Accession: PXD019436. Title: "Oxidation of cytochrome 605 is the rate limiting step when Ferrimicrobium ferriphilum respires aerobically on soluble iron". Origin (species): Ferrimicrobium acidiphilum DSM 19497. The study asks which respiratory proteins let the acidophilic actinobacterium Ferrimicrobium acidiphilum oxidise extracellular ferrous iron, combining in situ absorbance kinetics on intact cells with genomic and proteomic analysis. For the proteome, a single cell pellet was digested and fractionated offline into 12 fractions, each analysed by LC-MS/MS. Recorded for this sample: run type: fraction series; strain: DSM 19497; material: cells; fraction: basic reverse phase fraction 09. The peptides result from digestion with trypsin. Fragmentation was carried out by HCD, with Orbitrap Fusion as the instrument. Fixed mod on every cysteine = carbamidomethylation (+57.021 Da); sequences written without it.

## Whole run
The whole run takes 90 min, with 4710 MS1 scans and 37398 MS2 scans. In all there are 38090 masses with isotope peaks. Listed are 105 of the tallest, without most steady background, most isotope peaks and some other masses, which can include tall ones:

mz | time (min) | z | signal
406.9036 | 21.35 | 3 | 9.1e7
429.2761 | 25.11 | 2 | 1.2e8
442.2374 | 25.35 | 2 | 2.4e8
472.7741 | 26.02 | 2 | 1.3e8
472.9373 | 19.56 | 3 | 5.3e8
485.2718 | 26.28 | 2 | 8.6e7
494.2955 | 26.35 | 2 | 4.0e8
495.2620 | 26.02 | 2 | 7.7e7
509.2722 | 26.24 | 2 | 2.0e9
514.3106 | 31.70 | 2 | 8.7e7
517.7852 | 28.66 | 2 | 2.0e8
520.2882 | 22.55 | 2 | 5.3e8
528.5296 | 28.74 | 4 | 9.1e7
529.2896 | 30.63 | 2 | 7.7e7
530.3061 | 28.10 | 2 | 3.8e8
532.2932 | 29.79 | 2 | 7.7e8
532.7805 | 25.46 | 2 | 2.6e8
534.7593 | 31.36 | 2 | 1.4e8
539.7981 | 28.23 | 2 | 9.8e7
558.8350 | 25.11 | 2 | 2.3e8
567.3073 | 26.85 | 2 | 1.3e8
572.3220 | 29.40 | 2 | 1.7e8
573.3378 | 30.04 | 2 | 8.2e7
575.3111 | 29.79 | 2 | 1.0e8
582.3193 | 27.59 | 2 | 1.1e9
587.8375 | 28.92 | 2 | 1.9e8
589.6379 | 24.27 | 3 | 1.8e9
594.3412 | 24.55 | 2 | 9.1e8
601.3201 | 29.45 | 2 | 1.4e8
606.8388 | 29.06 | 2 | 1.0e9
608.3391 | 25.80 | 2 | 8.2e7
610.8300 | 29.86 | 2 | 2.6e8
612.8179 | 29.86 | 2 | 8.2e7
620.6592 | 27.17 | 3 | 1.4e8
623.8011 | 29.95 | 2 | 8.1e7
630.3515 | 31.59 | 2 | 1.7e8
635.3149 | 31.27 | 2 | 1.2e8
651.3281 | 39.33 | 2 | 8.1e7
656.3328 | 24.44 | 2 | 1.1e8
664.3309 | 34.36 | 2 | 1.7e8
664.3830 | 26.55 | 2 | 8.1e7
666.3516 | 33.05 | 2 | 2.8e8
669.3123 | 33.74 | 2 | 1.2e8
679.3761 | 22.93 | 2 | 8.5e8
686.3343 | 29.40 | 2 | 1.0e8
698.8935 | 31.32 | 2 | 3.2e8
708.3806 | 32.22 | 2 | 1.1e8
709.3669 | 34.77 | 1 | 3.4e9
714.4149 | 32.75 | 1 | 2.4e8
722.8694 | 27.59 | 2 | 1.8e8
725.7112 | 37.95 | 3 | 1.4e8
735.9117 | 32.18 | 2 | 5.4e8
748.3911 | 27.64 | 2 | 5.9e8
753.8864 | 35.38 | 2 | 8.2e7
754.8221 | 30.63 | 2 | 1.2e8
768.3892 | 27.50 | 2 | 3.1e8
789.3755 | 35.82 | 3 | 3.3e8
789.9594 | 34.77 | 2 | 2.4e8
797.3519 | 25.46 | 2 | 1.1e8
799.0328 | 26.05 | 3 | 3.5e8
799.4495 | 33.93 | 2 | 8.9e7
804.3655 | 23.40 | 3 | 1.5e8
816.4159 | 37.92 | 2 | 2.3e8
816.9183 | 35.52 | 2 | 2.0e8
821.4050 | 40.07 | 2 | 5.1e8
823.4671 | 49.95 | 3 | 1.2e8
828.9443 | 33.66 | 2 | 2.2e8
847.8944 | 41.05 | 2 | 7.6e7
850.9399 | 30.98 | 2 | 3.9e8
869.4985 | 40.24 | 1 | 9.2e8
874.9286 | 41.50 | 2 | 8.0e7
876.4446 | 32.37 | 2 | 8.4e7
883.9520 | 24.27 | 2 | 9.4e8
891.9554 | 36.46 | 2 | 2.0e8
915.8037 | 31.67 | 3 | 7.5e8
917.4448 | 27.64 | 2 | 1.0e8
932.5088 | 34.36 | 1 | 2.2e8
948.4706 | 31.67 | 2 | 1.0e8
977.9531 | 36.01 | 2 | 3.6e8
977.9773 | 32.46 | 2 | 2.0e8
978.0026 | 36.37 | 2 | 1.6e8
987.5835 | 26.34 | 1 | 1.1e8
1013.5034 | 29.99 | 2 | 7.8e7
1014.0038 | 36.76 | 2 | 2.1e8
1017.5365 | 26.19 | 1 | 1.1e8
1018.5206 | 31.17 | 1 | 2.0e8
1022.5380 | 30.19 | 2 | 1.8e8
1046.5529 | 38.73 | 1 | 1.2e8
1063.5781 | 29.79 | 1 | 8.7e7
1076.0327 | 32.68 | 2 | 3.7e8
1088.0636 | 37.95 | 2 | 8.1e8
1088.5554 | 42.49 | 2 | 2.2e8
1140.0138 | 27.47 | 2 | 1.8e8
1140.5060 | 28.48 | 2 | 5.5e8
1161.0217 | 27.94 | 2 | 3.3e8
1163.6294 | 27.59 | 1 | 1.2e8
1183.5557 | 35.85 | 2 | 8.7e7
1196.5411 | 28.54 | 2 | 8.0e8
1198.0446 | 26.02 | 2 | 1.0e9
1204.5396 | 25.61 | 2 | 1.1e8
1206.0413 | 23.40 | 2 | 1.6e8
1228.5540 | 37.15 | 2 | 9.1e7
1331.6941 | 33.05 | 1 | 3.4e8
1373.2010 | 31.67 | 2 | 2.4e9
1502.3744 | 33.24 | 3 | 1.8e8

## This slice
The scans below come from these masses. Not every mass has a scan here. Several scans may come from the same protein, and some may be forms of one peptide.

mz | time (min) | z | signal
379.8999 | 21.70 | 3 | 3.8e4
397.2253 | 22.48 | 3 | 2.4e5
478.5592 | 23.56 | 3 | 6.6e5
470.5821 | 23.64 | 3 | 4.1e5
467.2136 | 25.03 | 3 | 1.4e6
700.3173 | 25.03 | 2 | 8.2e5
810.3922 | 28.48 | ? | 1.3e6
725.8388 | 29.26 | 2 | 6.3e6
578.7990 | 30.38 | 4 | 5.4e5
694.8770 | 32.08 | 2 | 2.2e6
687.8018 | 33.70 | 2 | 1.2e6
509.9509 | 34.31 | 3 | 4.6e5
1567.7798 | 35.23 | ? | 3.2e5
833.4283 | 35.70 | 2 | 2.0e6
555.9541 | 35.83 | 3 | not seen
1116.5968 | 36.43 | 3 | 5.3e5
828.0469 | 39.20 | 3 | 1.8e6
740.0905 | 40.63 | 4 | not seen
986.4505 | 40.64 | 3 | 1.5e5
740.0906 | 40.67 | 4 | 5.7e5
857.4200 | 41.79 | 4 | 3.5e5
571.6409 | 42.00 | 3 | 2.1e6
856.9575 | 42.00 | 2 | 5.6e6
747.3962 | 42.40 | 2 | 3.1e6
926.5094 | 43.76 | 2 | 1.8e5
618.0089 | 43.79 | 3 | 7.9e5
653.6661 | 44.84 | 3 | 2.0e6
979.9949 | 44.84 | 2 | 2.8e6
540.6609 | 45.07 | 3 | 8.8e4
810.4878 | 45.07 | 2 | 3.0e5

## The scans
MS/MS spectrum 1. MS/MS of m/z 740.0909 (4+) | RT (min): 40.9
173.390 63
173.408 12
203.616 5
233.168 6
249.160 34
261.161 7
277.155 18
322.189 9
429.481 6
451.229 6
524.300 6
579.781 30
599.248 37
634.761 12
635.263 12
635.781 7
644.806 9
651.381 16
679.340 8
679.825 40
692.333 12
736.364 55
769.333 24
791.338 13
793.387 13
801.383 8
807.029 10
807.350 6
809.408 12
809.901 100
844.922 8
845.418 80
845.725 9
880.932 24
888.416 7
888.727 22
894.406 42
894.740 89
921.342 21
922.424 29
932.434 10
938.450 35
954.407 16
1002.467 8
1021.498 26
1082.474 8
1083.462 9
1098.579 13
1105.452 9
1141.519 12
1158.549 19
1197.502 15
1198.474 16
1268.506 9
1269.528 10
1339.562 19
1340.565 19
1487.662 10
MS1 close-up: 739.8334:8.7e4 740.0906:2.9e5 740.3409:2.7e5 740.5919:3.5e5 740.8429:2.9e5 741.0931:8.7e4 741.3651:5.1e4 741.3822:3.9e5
Best match: YLFDHDYQDAAFLAQ[Deamidated]HVENVEEFR
Certainty: very likely
From: Putative formate dehydrogenase (FEAC_13830, A0A0D8FUU6)
Peak labels:
233.168: int(LF-CO)
249.160: a2
261.161: int(LF)
277.155: b2
322.189: y2
451.229: y3
579.781: y9^2
599.248: b9^2
634.761: b10^2
635.263: b10^2 13C
635.781: y10-NH3^2
679.340: y5
679.825: y11^2
736.364: y12^2
791.338: b6
793.387: y6
801.383: y13-NH3^2
807.029: y20^3
809.901: y13^2
845.418: y14^2
880.932: y15^2
894.406: y22^3
894.740: y22^3 13C
922.424: y7
938.450: y16^2
954.407: b7
1002.467: y17^2
1021.498: y8
1082.474: b8
1141.519: y19^2
1158.549: y9
1197.502: b9
1268.506: b10
1339.562: b11
1340.565: b11 13C

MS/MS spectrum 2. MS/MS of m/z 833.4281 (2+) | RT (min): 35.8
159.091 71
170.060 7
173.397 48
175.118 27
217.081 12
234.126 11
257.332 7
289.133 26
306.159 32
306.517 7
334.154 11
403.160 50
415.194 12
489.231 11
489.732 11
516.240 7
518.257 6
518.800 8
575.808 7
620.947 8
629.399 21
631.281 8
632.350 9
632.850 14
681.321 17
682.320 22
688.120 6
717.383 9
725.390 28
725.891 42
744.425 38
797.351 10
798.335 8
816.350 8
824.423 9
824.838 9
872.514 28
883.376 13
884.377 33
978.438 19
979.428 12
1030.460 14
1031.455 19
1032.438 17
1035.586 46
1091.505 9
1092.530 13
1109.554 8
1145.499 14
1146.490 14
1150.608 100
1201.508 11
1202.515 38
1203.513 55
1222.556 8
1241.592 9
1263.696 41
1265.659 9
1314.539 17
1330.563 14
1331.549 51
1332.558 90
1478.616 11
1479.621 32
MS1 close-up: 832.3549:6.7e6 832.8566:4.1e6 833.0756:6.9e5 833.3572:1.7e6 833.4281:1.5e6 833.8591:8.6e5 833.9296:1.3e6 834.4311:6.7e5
Best match: SEWIDYKDVELLR
Certainty: near certain
From: Small ribosomal subunit protein bS18 (rpsR, A0A0D8FV83)
Peak labels:
159.091: immonium W
175.118: y1
217.081: b2
403.160: b3
415.194: int(WID)
516.240: b4
575.808: y9^2
629.399: y5
631.281: b5
632.350: y10^2
681.321: b11-NH3^2
725.390: y11^2
725.891: y11^2 13C
744.425: y6
824.423: precursor-H2O^2
872.514: y7
1035.586: y8
1150.608: y9
1263.696: y10

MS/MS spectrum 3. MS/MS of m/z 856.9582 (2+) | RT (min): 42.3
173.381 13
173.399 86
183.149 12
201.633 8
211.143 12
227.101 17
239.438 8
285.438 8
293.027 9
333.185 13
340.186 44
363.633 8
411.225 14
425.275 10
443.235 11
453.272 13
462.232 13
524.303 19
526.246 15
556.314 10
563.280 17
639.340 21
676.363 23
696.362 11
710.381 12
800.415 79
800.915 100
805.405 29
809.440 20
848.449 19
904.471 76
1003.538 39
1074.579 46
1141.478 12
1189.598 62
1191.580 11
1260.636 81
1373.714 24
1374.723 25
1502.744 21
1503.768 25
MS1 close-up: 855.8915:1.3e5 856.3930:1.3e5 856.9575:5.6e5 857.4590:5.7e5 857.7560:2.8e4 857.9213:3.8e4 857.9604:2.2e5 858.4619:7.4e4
Best match: IPEIADAVVEITETGR
Certainty: near certain
From: ATP phosphoribosyltransferase (hisG, A0A0D8FT84)
Peak labels:
183.149: a2
211.143: b2
227.101: int(PE)
333.185: y3
340.186: b3
411.225: int(PEIA)
425.275: a4
453.272: b4
462.232: y4
524.303: b5
526.246: int(PEIAD)
563.280: y5
639.340: b6
676.363: y6
710.381: b7
800.415: y15^2
800.915: y15^2 13C
805.405: y7
809.440: b8
848.449: precursor-NH3^2
904.471: y8
1003.538: y9
1074.579: y10
1189.598: y11
1260.636: y12
1373.714: y13
1374.723: y13 13C
1502.744: y14

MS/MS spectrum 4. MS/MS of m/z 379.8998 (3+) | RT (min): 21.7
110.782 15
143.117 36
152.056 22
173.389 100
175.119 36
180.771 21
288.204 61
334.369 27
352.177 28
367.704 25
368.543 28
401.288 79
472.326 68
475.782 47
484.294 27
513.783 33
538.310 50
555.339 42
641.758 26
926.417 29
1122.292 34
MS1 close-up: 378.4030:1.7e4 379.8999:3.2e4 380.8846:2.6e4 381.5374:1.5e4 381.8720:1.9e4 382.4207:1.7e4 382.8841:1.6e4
Best match: GLRPNQALIR
Certainty: near certain
From: Glutathione transport system permease protein GsiC (gsiC2, A0A0D8FQU3)
Peak labels:
143.117: a2
175.119: y1
288.204: y2
401.288: y3
472.326: y4
475.782: y8-NH3^2
484.294: y8^2
538.310: b5

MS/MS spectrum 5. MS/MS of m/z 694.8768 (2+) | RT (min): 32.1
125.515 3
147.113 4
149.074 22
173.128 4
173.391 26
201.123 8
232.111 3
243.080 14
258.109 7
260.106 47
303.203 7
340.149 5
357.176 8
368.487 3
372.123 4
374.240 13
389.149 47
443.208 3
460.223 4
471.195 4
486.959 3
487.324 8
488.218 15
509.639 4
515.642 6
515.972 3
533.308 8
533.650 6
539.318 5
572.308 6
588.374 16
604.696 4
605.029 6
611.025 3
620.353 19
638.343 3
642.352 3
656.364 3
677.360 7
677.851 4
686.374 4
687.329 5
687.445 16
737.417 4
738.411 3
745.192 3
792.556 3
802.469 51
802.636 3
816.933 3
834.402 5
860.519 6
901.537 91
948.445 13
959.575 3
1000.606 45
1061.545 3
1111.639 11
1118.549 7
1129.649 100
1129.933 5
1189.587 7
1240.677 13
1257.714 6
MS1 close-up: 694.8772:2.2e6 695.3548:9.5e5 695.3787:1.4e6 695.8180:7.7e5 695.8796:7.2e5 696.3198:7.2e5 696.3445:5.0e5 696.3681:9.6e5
Best match: MQEVVDVTIAGVK
Certainty: near certain
From: Putative formate dehydrogenase (FEAC_13830, A0A0D8FUU6)
Peak labels:
147.113: y1
173.128: int(VT-CO)
201.123: int(VT)
232.111: a2
243.080: b2-NH3
258.109: int(QE)
260.106: b2
303.203: y3
357.176: int(QEV)
372.123: b3-NH3
374.240: y4
389.149: b3
460.223: a4
471.195: b4-NH3
487.324: y5
488.218: b4
588.374: y6
620.353: y12-H2O^2
687.445: y7
802.469: y8
901.537: y9
1000.606: y10
1111.639: y11-H2O
1129.649: y11
1240.677: y12-NH3
1257.714: y12

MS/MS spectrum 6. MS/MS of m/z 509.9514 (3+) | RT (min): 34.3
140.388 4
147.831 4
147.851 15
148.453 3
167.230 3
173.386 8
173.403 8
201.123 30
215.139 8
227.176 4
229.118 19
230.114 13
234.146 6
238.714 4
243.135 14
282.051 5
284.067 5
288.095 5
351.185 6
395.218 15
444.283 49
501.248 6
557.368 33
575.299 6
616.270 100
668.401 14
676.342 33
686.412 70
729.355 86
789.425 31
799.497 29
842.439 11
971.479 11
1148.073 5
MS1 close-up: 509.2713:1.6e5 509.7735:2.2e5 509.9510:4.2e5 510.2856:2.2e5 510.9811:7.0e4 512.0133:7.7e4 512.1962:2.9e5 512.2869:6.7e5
Best match: DRGATDILELPLSK
Certainty: near certain
From: ATP phosphoribosyltransferase (hisG, A0A0D8FT84)
Peak labels:
201.123: int(LS)
215.139: int(LE-CO)
227.176: int(IL)
229.118: int(DI)
230.114: int(GAT)
234.146: y2
243.135: int(LE)
444.283: y4
501.248: b5
557.368: y5
616.270: b6
668.401: y6-H2O
686.412: y6
729.355: b7
799.497: y7
842.439: b8
971.479: b9

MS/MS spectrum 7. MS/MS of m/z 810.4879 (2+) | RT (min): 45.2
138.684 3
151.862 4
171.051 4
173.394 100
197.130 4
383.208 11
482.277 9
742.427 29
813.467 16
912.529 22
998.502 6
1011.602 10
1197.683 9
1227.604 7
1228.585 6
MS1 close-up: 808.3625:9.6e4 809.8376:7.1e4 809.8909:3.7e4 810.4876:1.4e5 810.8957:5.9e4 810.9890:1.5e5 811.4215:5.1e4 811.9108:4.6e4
Best match: LLPVWVVAPPIPYR
Certainty: very likely
From: ABC transporter domain-containing protein (FEAC_06090, A0A0D8FWL7)
Peak labels:
383.208: int(PVW)
482.277: int(PVWV)
742.427: y6
813.467: y7
912.529: y8
1011.602: y9
1197.683: y10

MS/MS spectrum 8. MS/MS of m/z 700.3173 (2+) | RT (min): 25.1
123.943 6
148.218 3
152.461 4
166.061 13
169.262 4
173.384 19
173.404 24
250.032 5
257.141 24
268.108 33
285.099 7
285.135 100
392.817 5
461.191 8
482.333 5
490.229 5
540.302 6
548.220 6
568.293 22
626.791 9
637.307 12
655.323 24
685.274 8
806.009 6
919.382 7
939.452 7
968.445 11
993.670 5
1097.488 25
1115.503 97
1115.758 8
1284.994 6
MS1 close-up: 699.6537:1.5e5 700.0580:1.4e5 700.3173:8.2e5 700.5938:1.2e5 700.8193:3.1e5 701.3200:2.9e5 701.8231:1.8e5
Best match: FHPVSFHSPTDE
Certainty: near certain
From: Putative formate dehydrogenase (FEAC_13830, A0A0D8FUU6)
Peak labels:
257.141: a2
285.135: b2
461.191: y4
548.220: y5
568.293: b5
626.791: b11^2
655.323: int(PVSFHS)
685.274: y6
919.382: y8
939.452: b8
1097.488: y10-H2O
1115.503: y10

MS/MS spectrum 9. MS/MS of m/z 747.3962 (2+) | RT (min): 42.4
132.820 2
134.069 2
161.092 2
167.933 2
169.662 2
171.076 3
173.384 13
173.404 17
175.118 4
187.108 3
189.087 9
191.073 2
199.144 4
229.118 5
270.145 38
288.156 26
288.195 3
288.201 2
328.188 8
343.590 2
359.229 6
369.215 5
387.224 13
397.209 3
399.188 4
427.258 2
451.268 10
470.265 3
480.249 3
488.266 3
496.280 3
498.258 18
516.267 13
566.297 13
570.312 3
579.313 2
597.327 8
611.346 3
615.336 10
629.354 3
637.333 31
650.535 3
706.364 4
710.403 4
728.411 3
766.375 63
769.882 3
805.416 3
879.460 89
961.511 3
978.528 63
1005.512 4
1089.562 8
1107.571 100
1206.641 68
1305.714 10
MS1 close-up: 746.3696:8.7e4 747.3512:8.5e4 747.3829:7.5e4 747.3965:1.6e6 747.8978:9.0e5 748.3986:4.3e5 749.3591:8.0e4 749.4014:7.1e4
Best match: TSVVEVLEADYLR
Certainty: near certain
From: Glutathione transport system permease protein GsiC (gsiC2, A0A0D8FQU3)
Peak labels:
161.092: a2
171.076: b2-H2O
175.118: y1
187.108: int(SV)
189.087: b2
199.144: int(VV)
229.118: int(VE)
270.145: b3-H2O
288.156: b3
288.201: y2
328.188: int(VVE)
359.229: a4
369.215: b4-H2O
387.224: b4
427.258: int(VVEV)
451.268: y3
498.258: b5-H2O
516.267: b5
566.297: y4
597.327: b6-H2O
615.336: b6
637.333: y5
710.403: b7-H2O
766.375: y6
879.460: y7
978.528: y8
1089.562: y9-H2O
1107.571: y9
1206.641: y10
1305.714: y11

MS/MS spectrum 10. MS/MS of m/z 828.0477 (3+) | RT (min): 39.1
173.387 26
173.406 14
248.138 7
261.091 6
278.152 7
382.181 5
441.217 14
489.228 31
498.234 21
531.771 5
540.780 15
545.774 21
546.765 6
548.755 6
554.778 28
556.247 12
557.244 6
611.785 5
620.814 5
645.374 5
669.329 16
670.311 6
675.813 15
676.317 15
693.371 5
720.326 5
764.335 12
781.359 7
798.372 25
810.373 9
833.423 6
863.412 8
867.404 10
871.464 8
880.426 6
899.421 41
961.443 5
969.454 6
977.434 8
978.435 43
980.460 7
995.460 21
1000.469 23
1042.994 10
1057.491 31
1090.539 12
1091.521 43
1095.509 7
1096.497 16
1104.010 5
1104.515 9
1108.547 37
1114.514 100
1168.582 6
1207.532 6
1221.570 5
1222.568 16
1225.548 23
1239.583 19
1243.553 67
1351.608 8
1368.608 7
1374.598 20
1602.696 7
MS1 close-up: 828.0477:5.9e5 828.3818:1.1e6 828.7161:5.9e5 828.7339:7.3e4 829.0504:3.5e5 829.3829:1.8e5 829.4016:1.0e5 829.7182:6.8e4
Best match: QFGPDHVVDLMEGGTTQ[Deamidated]LDYMK
Certainty: near certain
From: Leucine-binding protein domain-containing protein (FEAC_21700, A0A0D8FSZ8)
Peak labels:
248.138: a2
261.091: int(ME)
278.152: y2
382.181: b7-H2O^2
441.217: y3
489.228: b9-H2O^2
498.234: b9^2
545.774: b10-H2O^2
548.755: y10-H2O^2
554.778: b10^2
556.247: y4
611.785: b11-NH3^2
669.329: y5
675.813: b12-H2O^2
676.317: b12-H2O^2 13C
764.335: b7-NH3
781.359: b7
798.372: y6
863.412: b8-NH3
880.426: b8
899.421: y7
969.454: y17^2
978.435: b9-NH3
995.460: b9
1000.469: y8
1057.491: y9
1090.539: b10-H2O
1091.521: b10-NH3
1096.497: y10-H2O
1104.010: y20^2
1104.515: y20^2 13C
1108.547: b10
1114.514: y10
1221.570: b11-H2O
1222.568: b11-NH3
1225.548: y11-H2O
1239.583: b11
1243.553: y11
1351.608: b12-NH3
1374.598: y12
1602.696: y14

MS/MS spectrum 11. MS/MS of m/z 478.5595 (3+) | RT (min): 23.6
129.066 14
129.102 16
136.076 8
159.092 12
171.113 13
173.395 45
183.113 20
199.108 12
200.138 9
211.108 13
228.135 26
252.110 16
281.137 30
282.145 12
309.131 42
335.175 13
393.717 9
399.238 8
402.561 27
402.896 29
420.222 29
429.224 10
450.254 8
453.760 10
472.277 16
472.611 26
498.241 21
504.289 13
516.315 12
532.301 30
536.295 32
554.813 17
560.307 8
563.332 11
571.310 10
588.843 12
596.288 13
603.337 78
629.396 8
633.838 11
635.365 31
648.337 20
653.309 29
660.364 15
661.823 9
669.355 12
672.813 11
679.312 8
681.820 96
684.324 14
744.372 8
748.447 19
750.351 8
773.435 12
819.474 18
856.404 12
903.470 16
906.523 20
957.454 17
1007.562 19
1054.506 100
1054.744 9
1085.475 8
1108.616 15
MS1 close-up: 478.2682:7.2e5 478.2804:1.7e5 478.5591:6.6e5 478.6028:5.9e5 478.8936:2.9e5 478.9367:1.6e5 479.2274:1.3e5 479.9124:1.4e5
Best match: AGGGHPTTAWYGMK
Certainty: near certain
From: Prolipoprotein diacylglyceryl transferase (lgt, A0A0D8FWM8)
Peak labels:
129.066: b2
129.102: y1-H2O
136.076: immonium Y
159.092: immonium W
252.110: int(GGH)
309.131: int(GGGH)
335.175: y3
498.241: y4
596.288: y10^2
653.309: y12^2
672.813: y13-H2O^2
679.312: b8
681.820: y13^2
684.324: y5
750.351: b9
856.404: y7
957.454: y8
1054.506: y9

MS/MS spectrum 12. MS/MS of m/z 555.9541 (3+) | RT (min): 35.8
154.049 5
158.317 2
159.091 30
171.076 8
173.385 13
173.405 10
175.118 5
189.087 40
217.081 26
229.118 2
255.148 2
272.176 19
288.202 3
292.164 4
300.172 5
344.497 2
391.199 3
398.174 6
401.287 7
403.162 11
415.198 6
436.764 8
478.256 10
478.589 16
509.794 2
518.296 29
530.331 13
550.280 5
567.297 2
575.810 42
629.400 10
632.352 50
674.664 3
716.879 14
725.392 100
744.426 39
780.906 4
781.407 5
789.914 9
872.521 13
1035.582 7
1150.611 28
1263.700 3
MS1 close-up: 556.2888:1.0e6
The same neutral mass as scan 2, in a different charge state and at about the same time. Recurring here: that scan's y6, y7, y8, y9, y9^2, y10, y10^2 and y11^2.
Best match: SEWIDYKDVELLR
Certainty: near certain
From: Small ribosomal subunit protein bS18 (rpsR, A0A0D8FV83)
Peak labels:
159.091: immonium W
175.118: y1
189.087: a2
217.081: b2
229.118: int(ID)
272.176: int(WI-CO)
288.202: y2
292.164: int(YK)
300.172: int(WI)
401.287: y3
403.162: b3
415.198: int(WID)
436.764: y7^2
518.296: y8^2
530.331: y4
550.280: precursor-NH3^3
567.297: y9-NH3^2
575.810: y9^2
629.400: y5
632.352: y10^2
716.879: y11-NH3^2
725.392: y11^2
744.426: y6
780.906: y12-H2O^2
781.407: y12-NH3^2
789.914: y12^2
872.521: y7
1035.582: y8
1150.611: y9
1263.700: y10

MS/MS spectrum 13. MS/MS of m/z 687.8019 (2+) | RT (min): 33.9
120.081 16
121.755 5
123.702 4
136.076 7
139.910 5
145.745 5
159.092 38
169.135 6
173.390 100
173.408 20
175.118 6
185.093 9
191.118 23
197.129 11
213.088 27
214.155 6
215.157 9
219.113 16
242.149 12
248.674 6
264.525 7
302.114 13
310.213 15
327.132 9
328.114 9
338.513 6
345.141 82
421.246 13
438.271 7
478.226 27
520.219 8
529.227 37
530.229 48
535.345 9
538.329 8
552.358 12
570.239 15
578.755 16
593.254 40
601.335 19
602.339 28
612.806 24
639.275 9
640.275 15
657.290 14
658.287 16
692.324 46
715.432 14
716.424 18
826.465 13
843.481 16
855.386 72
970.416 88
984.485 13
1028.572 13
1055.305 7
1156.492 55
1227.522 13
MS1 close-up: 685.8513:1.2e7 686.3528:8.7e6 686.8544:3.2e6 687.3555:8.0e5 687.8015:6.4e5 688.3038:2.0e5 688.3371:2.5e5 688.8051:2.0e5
Best match: FAWDYVN[Deamidated]STDR
Certainty: near certain
From: Putative formate dehydrogenase (FEAC_13830, A0A0D8FUU6)
Peak labels:
120.081: immonium F
136.076: immonium Y
159.092: immonium W
175.118: y1
191.118: a2
219.113: b2
302.114: int(WD)
478.226: y4
520.219: b4
570.239: y9-NH3^2
578.755: y9^2
593.254: y5
692.324: y6
855.386: y7
970.416: y8
1156.492: y9
1227.522: y10

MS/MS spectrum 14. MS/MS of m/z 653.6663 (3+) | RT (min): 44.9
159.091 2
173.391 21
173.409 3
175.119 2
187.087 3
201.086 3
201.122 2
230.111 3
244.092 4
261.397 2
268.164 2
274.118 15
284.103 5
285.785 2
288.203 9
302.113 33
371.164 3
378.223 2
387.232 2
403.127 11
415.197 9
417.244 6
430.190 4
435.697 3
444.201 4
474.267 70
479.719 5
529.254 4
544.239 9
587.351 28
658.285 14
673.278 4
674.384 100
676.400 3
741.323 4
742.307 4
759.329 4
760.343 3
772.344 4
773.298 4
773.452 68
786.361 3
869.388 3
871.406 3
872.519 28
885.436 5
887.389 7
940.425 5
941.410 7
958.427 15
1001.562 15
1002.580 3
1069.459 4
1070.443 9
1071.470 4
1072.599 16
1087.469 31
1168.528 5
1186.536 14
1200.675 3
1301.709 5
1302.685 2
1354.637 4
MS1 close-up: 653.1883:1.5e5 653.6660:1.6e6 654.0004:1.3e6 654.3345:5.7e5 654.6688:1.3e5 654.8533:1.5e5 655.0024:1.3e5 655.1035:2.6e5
Best match: DWINETQAEVVSLGELR
Certainty: near certain
From: ATP phosphoribosyltransferase (hisG, A0A0D8FT84)
Peak labels:
159.091: immonium W
175.119: y1
201.086: int(AE)
201.122: int(SL)
230.111: int(TQ)
244.092: int(NE)
274.118: a2
284.103: b2-H2O
288.203: y2
302.113: b2
378.223: y7-H2O^2
387.232: y7^2
415.197: b3
417.244: y3
430.190: int(ETQA)
474.267: y4
587.351: y5
658.285: b5
674.384: y6
741.323: b6-H2O
742.307: b6-NH3
759.329: b6
773.452: y7
872.519: y8
887.389: b7
958.427: b8
1001.562: y9
1069.459: b9-H2O
1070.443: b9-NH3
1072.599: y10
1087.469: b9
1168.528: b10-H2O
1186.536: b10
1301.709: y12
1354.637: b12-H2O

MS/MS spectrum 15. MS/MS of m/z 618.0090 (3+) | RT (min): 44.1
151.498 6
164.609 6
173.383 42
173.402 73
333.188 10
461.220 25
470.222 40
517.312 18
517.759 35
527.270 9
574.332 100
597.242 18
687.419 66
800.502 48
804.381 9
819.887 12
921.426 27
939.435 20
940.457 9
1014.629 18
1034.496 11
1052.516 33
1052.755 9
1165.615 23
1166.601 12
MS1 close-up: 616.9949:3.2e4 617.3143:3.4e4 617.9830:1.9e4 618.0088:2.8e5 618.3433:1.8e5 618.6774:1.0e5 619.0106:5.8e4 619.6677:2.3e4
Best match: HAMEQLQTLLLGALSAR
Certainty: near certain
From: ATP phosphoribosyltransferase (hisG, A0A0D8FT84)
Peak labels:
333.188: y3
461.220: b8-H2O^2
470.222: b8^2
517.312: y5
517.759: b9-H2O^2
574.332: y6
597.242: b5
687.419: y7
800.502: y8
921.426: b8-H2O
939.435: b8
1014.629: y10
1034.496: b9-H2O
1052.516: b9
1165.615: b10

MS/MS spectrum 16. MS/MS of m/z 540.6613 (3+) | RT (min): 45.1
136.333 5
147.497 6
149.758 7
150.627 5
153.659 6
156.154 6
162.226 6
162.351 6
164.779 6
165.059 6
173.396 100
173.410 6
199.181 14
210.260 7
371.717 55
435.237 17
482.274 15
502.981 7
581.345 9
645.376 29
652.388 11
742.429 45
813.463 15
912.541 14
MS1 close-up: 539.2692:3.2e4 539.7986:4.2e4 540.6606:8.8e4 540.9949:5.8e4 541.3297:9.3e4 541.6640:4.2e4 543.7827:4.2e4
The same neutral mass as scan 7, at another charge and at about the same time. The peaks in common include scan 7's y6, y7 and y8.
Best match: LLPVWVVAPPIPYR
Certainty: very likely
From: ABC transporter domain-containing protein (FEAC_06090, A0A0D8FWL7)
Peak labels:
199.181: a2
371.717: y6^2
435.237: y3
581.345: int(PVWVV)
645.376: y5
652.388: int(PVWVVA)
742.429: y6
813.463: y7
912.541: y8

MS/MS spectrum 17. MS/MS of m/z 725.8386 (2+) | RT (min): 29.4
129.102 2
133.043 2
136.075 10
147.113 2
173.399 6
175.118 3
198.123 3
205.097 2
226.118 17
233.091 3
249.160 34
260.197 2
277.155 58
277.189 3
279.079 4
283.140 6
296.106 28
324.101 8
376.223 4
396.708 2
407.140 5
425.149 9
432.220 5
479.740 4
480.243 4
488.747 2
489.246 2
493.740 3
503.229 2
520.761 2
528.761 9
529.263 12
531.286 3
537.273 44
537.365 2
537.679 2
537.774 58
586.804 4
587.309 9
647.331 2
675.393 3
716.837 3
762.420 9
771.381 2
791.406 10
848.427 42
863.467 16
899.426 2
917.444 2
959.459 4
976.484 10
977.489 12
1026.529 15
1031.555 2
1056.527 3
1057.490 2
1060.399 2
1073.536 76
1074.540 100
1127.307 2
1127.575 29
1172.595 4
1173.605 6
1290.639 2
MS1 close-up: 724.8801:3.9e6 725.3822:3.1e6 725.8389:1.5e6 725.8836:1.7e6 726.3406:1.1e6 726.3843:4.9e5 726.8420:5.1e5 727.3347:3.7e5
Best match: CYTYTSCAALLK
Certainty: near certain
From: Leucine-binding protein domain-containing protein (FEAC_21700, A0A0D8FSZ8)
Peak labels:
129.102: y1-H2O
133.043: a1
136.075: immonium Y
147.113: y1
260.197: y2
296.106: a2
324.101: b2
407.140: b3-H2O
425.149: b3
675.393: y6
716.837: precursor-H2O^2
762.420: y7
863.467: y8
1026.529: y9
1127.575: y10
1290.639: y11
Probably mixed in: YLVPQGPYVQER (2+), giving y1 175.118, b2 277.155, b3 376.223, y3 432.220, y4 531.286, y6 791.406, y7 848.427, y8 976.484, y9 1073.536

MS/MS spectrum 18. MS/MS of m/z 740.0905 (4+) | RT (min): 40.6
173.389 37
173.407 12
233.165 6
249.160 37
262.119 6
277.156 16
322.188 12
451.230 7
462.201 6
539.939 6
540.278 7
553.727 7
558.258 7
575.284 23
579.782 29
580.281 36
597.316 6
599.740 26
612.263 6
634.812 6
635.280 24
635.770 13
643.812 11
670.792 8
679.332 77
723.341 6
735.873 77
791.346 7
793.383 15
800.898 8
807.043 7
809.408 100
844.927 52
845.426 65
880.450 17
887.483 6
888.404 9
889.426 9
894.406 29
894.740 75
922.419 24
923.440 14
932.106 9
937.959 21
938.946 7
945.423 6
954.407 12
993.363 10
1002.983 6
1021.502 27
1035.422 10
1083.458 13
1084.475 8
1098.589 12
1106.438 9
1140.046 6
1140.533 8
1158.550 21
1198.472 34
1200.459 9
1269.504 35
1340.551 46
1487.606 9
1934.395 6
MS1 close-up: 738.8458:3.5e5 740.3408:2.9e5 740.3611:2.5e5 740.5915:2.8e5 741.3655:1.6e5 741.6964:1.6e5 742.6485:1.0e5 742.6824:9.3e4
Same precursor as scan 1 and at about the same time. A modification may sit on another residue here, which would move the fragments between the two sites. Recurring here: scan 1's y5, y6, y7, y8, y9, y9^2, y20^3 and y22^3.
Best match: YLFDHDYQ[Deamidated]DAAFLAQHVENVEEFR
Certainty: near certain
From: Putative formate dehydrogenase (FEAC_13830, A0A0D8FUU6)
Peak labels:
249.160: a2
277.156: b2
322.188: y2
451.230: y3
539.939: y13^3
540.278: y13^3 13C
579.782: y9^2
580.281: y4
599.740: b9^2
634.812: y10-H2O^2
643.812: y10^2
679.332: y5
735.873: y12^2
791.346: b6
793.383: y6
800.898: y13-NH3^2
807.043: y20^3
809.408: y13^2
844.927: y14^2
845.426: y14^2 13C
880.450: y15^2
894.406: y22^3
894.740: y22^3 13C
922.419: y7
932.106: y23^3
937.959: y16^2
954.407: b7
1021.502: y8
1083.458: b8
1140.533: y9-H2O
1158.550: y9
1198.472: b9
1269.504: b10
1340.551: b11
1487.606: b12

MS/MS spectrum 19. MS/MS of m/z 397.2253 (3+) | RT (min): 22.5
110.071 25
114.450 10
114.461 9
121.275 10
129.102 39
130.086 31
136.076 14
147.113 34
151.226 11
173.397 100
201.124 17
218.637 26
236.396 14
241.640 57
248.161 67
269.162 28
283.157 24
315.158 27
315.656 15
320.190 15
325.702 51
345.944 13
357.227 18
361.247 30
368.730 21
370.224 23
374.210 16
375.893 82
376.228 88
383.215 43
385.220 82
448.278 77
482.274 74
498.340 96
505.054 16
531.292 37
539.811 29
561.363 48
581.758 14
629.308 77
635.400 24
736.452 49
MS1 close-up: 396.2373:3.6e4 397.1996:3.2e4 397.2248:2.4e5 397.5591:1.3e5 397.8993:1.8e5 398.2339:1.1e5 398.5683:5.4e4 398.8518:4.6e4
Best match: VREPM[Oxidation]ISLTK
Certainty: near certain
From: Putative formate dehydrogenase (FEAC_13830, A0A0D8FUU6)
Peak labels:
129.102: y1-H2O
130.086: y1-NH3
147.113: y1
241.640: b4^2
248.161: y2
315.158: b5^2
357.227: a3
361.247: y3
375.893: precursor-CH4SO^3
376.228: precursor-CH4SO^3 13C
385.220: b3
448.278: y4
482.274: b4
561.363: y5
629.308: b5

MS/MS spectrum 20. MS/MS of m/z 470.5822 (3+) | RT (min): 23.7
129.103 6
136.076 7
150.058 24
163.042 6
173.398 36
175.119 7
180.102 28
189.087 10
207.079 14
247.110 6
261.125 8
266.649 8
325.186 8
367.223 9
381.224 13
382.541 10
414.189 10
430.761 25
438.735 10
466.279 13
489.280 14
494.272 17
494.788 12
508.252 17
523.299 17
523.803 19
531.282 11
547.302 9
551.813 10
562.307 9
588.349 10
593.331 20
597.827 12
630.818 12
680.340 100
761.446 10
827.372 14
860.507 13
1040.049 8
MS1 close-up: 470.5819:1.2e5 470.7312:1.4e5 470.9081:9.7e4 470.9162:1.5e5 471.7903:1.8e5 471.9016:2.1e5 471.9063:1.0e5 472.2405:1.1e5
Best match: SGHRPILVAGGGTGM
Certainty: near certain
From: Tyrosine--tRNA ligase (tyrS1, A0A0D8FRA5)
Peak labels:
150.058: y1
207.079: y2
381.224: b7^2
430.761: b8^2
466.279: b9^2
494.788: b10^2
523.299: b11^2
523.803: b11^2 13C
551.813: b12^2
593.331: b13-H2O^2
761.446: b7
860.507: b8

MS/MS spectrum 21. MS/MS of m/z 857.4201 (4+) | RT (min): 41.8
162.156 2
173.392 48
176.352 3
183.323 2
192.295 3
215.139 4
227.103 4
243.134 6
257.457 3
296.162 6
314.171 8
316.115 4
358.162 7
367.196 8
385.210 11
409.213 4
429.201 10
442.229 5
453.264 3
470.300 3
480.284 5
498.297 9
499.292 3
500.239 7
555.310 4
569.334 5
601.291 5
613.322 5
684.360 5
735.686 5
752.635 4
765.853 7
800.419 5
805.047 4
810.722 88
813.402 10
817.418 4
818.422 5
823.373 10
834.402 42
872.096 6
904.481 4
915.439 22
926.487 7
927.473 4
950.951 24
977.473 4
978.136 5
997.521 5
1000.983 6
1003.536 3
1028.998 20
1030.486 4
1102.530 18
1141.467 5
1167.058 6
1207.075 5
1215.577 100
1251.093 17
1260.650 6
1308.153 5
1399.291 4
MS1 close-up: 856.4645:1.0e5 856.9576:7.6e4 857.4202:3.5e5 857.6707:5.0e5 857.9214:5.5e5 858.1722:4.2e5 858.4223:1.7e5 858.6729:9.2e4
Best match: ELAALADELAPEFGVALADEGHGFADGSGSRPTR
Certainty: near certain
From: Ribonuclease 3 (rnc, A0A0D8FVP9)
Peak labels:
215.139: a2
227.103: int(PE)
243.134: b2
296.162: b3-H2O
314.171: b3
316.115: int(ADE)
358.162: int(DEL)
367.196: b4-H2O
385.210: b4
409.213: y8^2
429.201: int(LADE)
470.300: a5
480.284: b5-H2O
498.297: b5
569.334: b6
684.360: b7
765.853: y15^2
810.722: y24^3
813.402: b8
823.373: y16^2
834.402: y25^3
872.096: y26^3
915.439: y18^2
926.487: b9
950.951: y19^2
997.521: b10
1028.998: y21^2
1102.530: y22^2
1167.058: y23^2
1207.075: y24-NH3^2
1215.577: y24^2
1251.093: y25^2

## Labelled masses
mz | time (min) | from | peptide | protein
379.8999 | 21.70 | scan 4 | GLRPNQALIR | gsiC2
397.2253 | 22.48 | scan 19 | VREPM[Oxidation]ISLTK | Putative formate dehydrogenase (A0A0D8FUU6)
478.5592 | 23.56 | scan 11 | AGGGHPTTAWYGMK | lgt
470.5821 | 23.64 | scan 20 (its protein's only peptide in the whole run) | SGHRPILVAGGGTGM | tyrS1 (rests on one peptide)
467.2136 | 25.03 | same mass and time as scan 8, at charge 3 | FHPVSFHSPTDE | Putative formate dehydrogenase (A0A0D8FUU6)
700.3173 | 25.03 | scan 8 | FHPVSFHSPTDE | Putative formate dehydrogenase (A0A0D8FUU6)
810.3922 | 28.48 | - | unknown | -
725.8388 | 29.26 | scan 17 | CYTYTSCAALLK | Leucine-binding protein domain-containing protein (A0A0D8FSZ8)
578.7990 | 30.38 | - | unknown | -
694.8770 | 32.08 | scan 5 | MQEVVDVTIAGVK | Putative formate dehydrogenase (A0A0D8FUU6)
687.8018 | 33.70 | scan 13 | FAWDYVN[Deamidated]STDR | Putative formate dehydrogenase (A0A0D8FUU6)
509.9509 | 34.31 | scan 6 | DRGATDILELPLSK | hisG
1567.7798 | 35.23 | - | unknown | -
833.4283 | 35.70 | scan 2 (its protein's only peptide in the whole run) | SEWIDYKDVELLR | rpsR (rests on one peptide)
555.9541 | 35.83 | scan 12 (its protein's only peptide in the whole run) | SEWIDYKDVELLR | rpsR (rests on one peptide)
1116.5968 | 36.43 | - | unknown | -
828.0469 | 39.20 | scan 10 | QFGPDHVVDLMEGGTTQ[Deamidated]LDYMK | Leucine-binding protein domain-containing protein (A0A0D8FSZ8)
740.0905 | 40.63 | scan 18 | YLFDHDYQ[Deamidated]DAAFLAQHVENVEEFR | Putative formate dehydrogenase (A0A0D8FUU6)
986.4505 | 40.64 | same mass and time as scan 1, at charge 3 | YLFDHDYQDAAFLAQ[Deamidated]HVENVEEFR | Putative formate dehydrogenase (A0A0D8FUU6)
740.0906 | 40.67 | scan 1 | YLFDHDYQDAAFLAQ[Deamidated]HVENVEEFR | Putative formate dehydrogenase (A0A0D8FUU6)
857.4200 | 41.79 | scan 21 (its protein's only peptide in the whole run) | ELAALADELAPEFGVALADEGHGFADGSGSRPTR | rnc (rests on one peptide)
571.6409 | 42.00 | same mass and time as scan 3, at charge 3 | IPEIADAVVEITETGR | hisG
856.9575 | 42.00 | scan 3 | IPEIADAVVEITETGR | hisG
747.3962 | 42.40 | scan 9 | TSVVEVLEADYLR | gsiC2
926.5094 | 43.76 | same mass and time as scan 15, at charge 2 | HAMEQLQTLLLGALSAR | hisG
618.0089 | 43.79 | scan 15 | HAMEQLQTLLLGALSAR | hisG
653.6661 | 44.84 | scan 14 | DWINETQAEVVSLGELR | hisG
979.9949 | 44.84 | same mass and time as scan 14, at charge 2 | DWINETQAEVVSLGELR | hisG
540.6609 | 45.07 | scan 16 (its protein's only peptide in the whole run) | LLPVWVVAPPIPYR | ABC transporter domain-containing protein (A0A0D8FWL7) (rests on one peptide)
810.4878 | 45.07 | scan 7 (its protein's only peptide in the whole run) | LLPVWVVAPPIPYR | ABC transporter domain-containing protein (A0A0D8FWL7) (rests on one peptide)

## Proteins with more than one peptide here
- Scans 1, 5, 8, 13, 18 and 19: 5 peptides of Putative formate dehydrogenase (FEAC_13830, A0A0D8FUU6). These scans cover residues 1-13, 223-232, 304-314, 484-507 and 804-815 of its 995 residues.
- Scans 3, 6, 14 and 15: 4 peptides of ATP phosphoribosyltransferase (hisG, A0A0D8FT84). These scans cover residues 71-87, 152-167, 201-217 and 275-288 of its 291 residues.
- Scans 4 and 9: 2 peptides of Glutathione transport system permease protein GsiC (gsiC2, A0A0D8FQU3). These scans cover residues 224-236 and 242-251 of its 337 residues.
- Scans 10 and 17: 2 peptides of Leucine-binding protein domain-containing protein (FEAC_21700, A0A0D8FSZ8). These scans cover residues 138-159 and 371-382 of its 434 residues.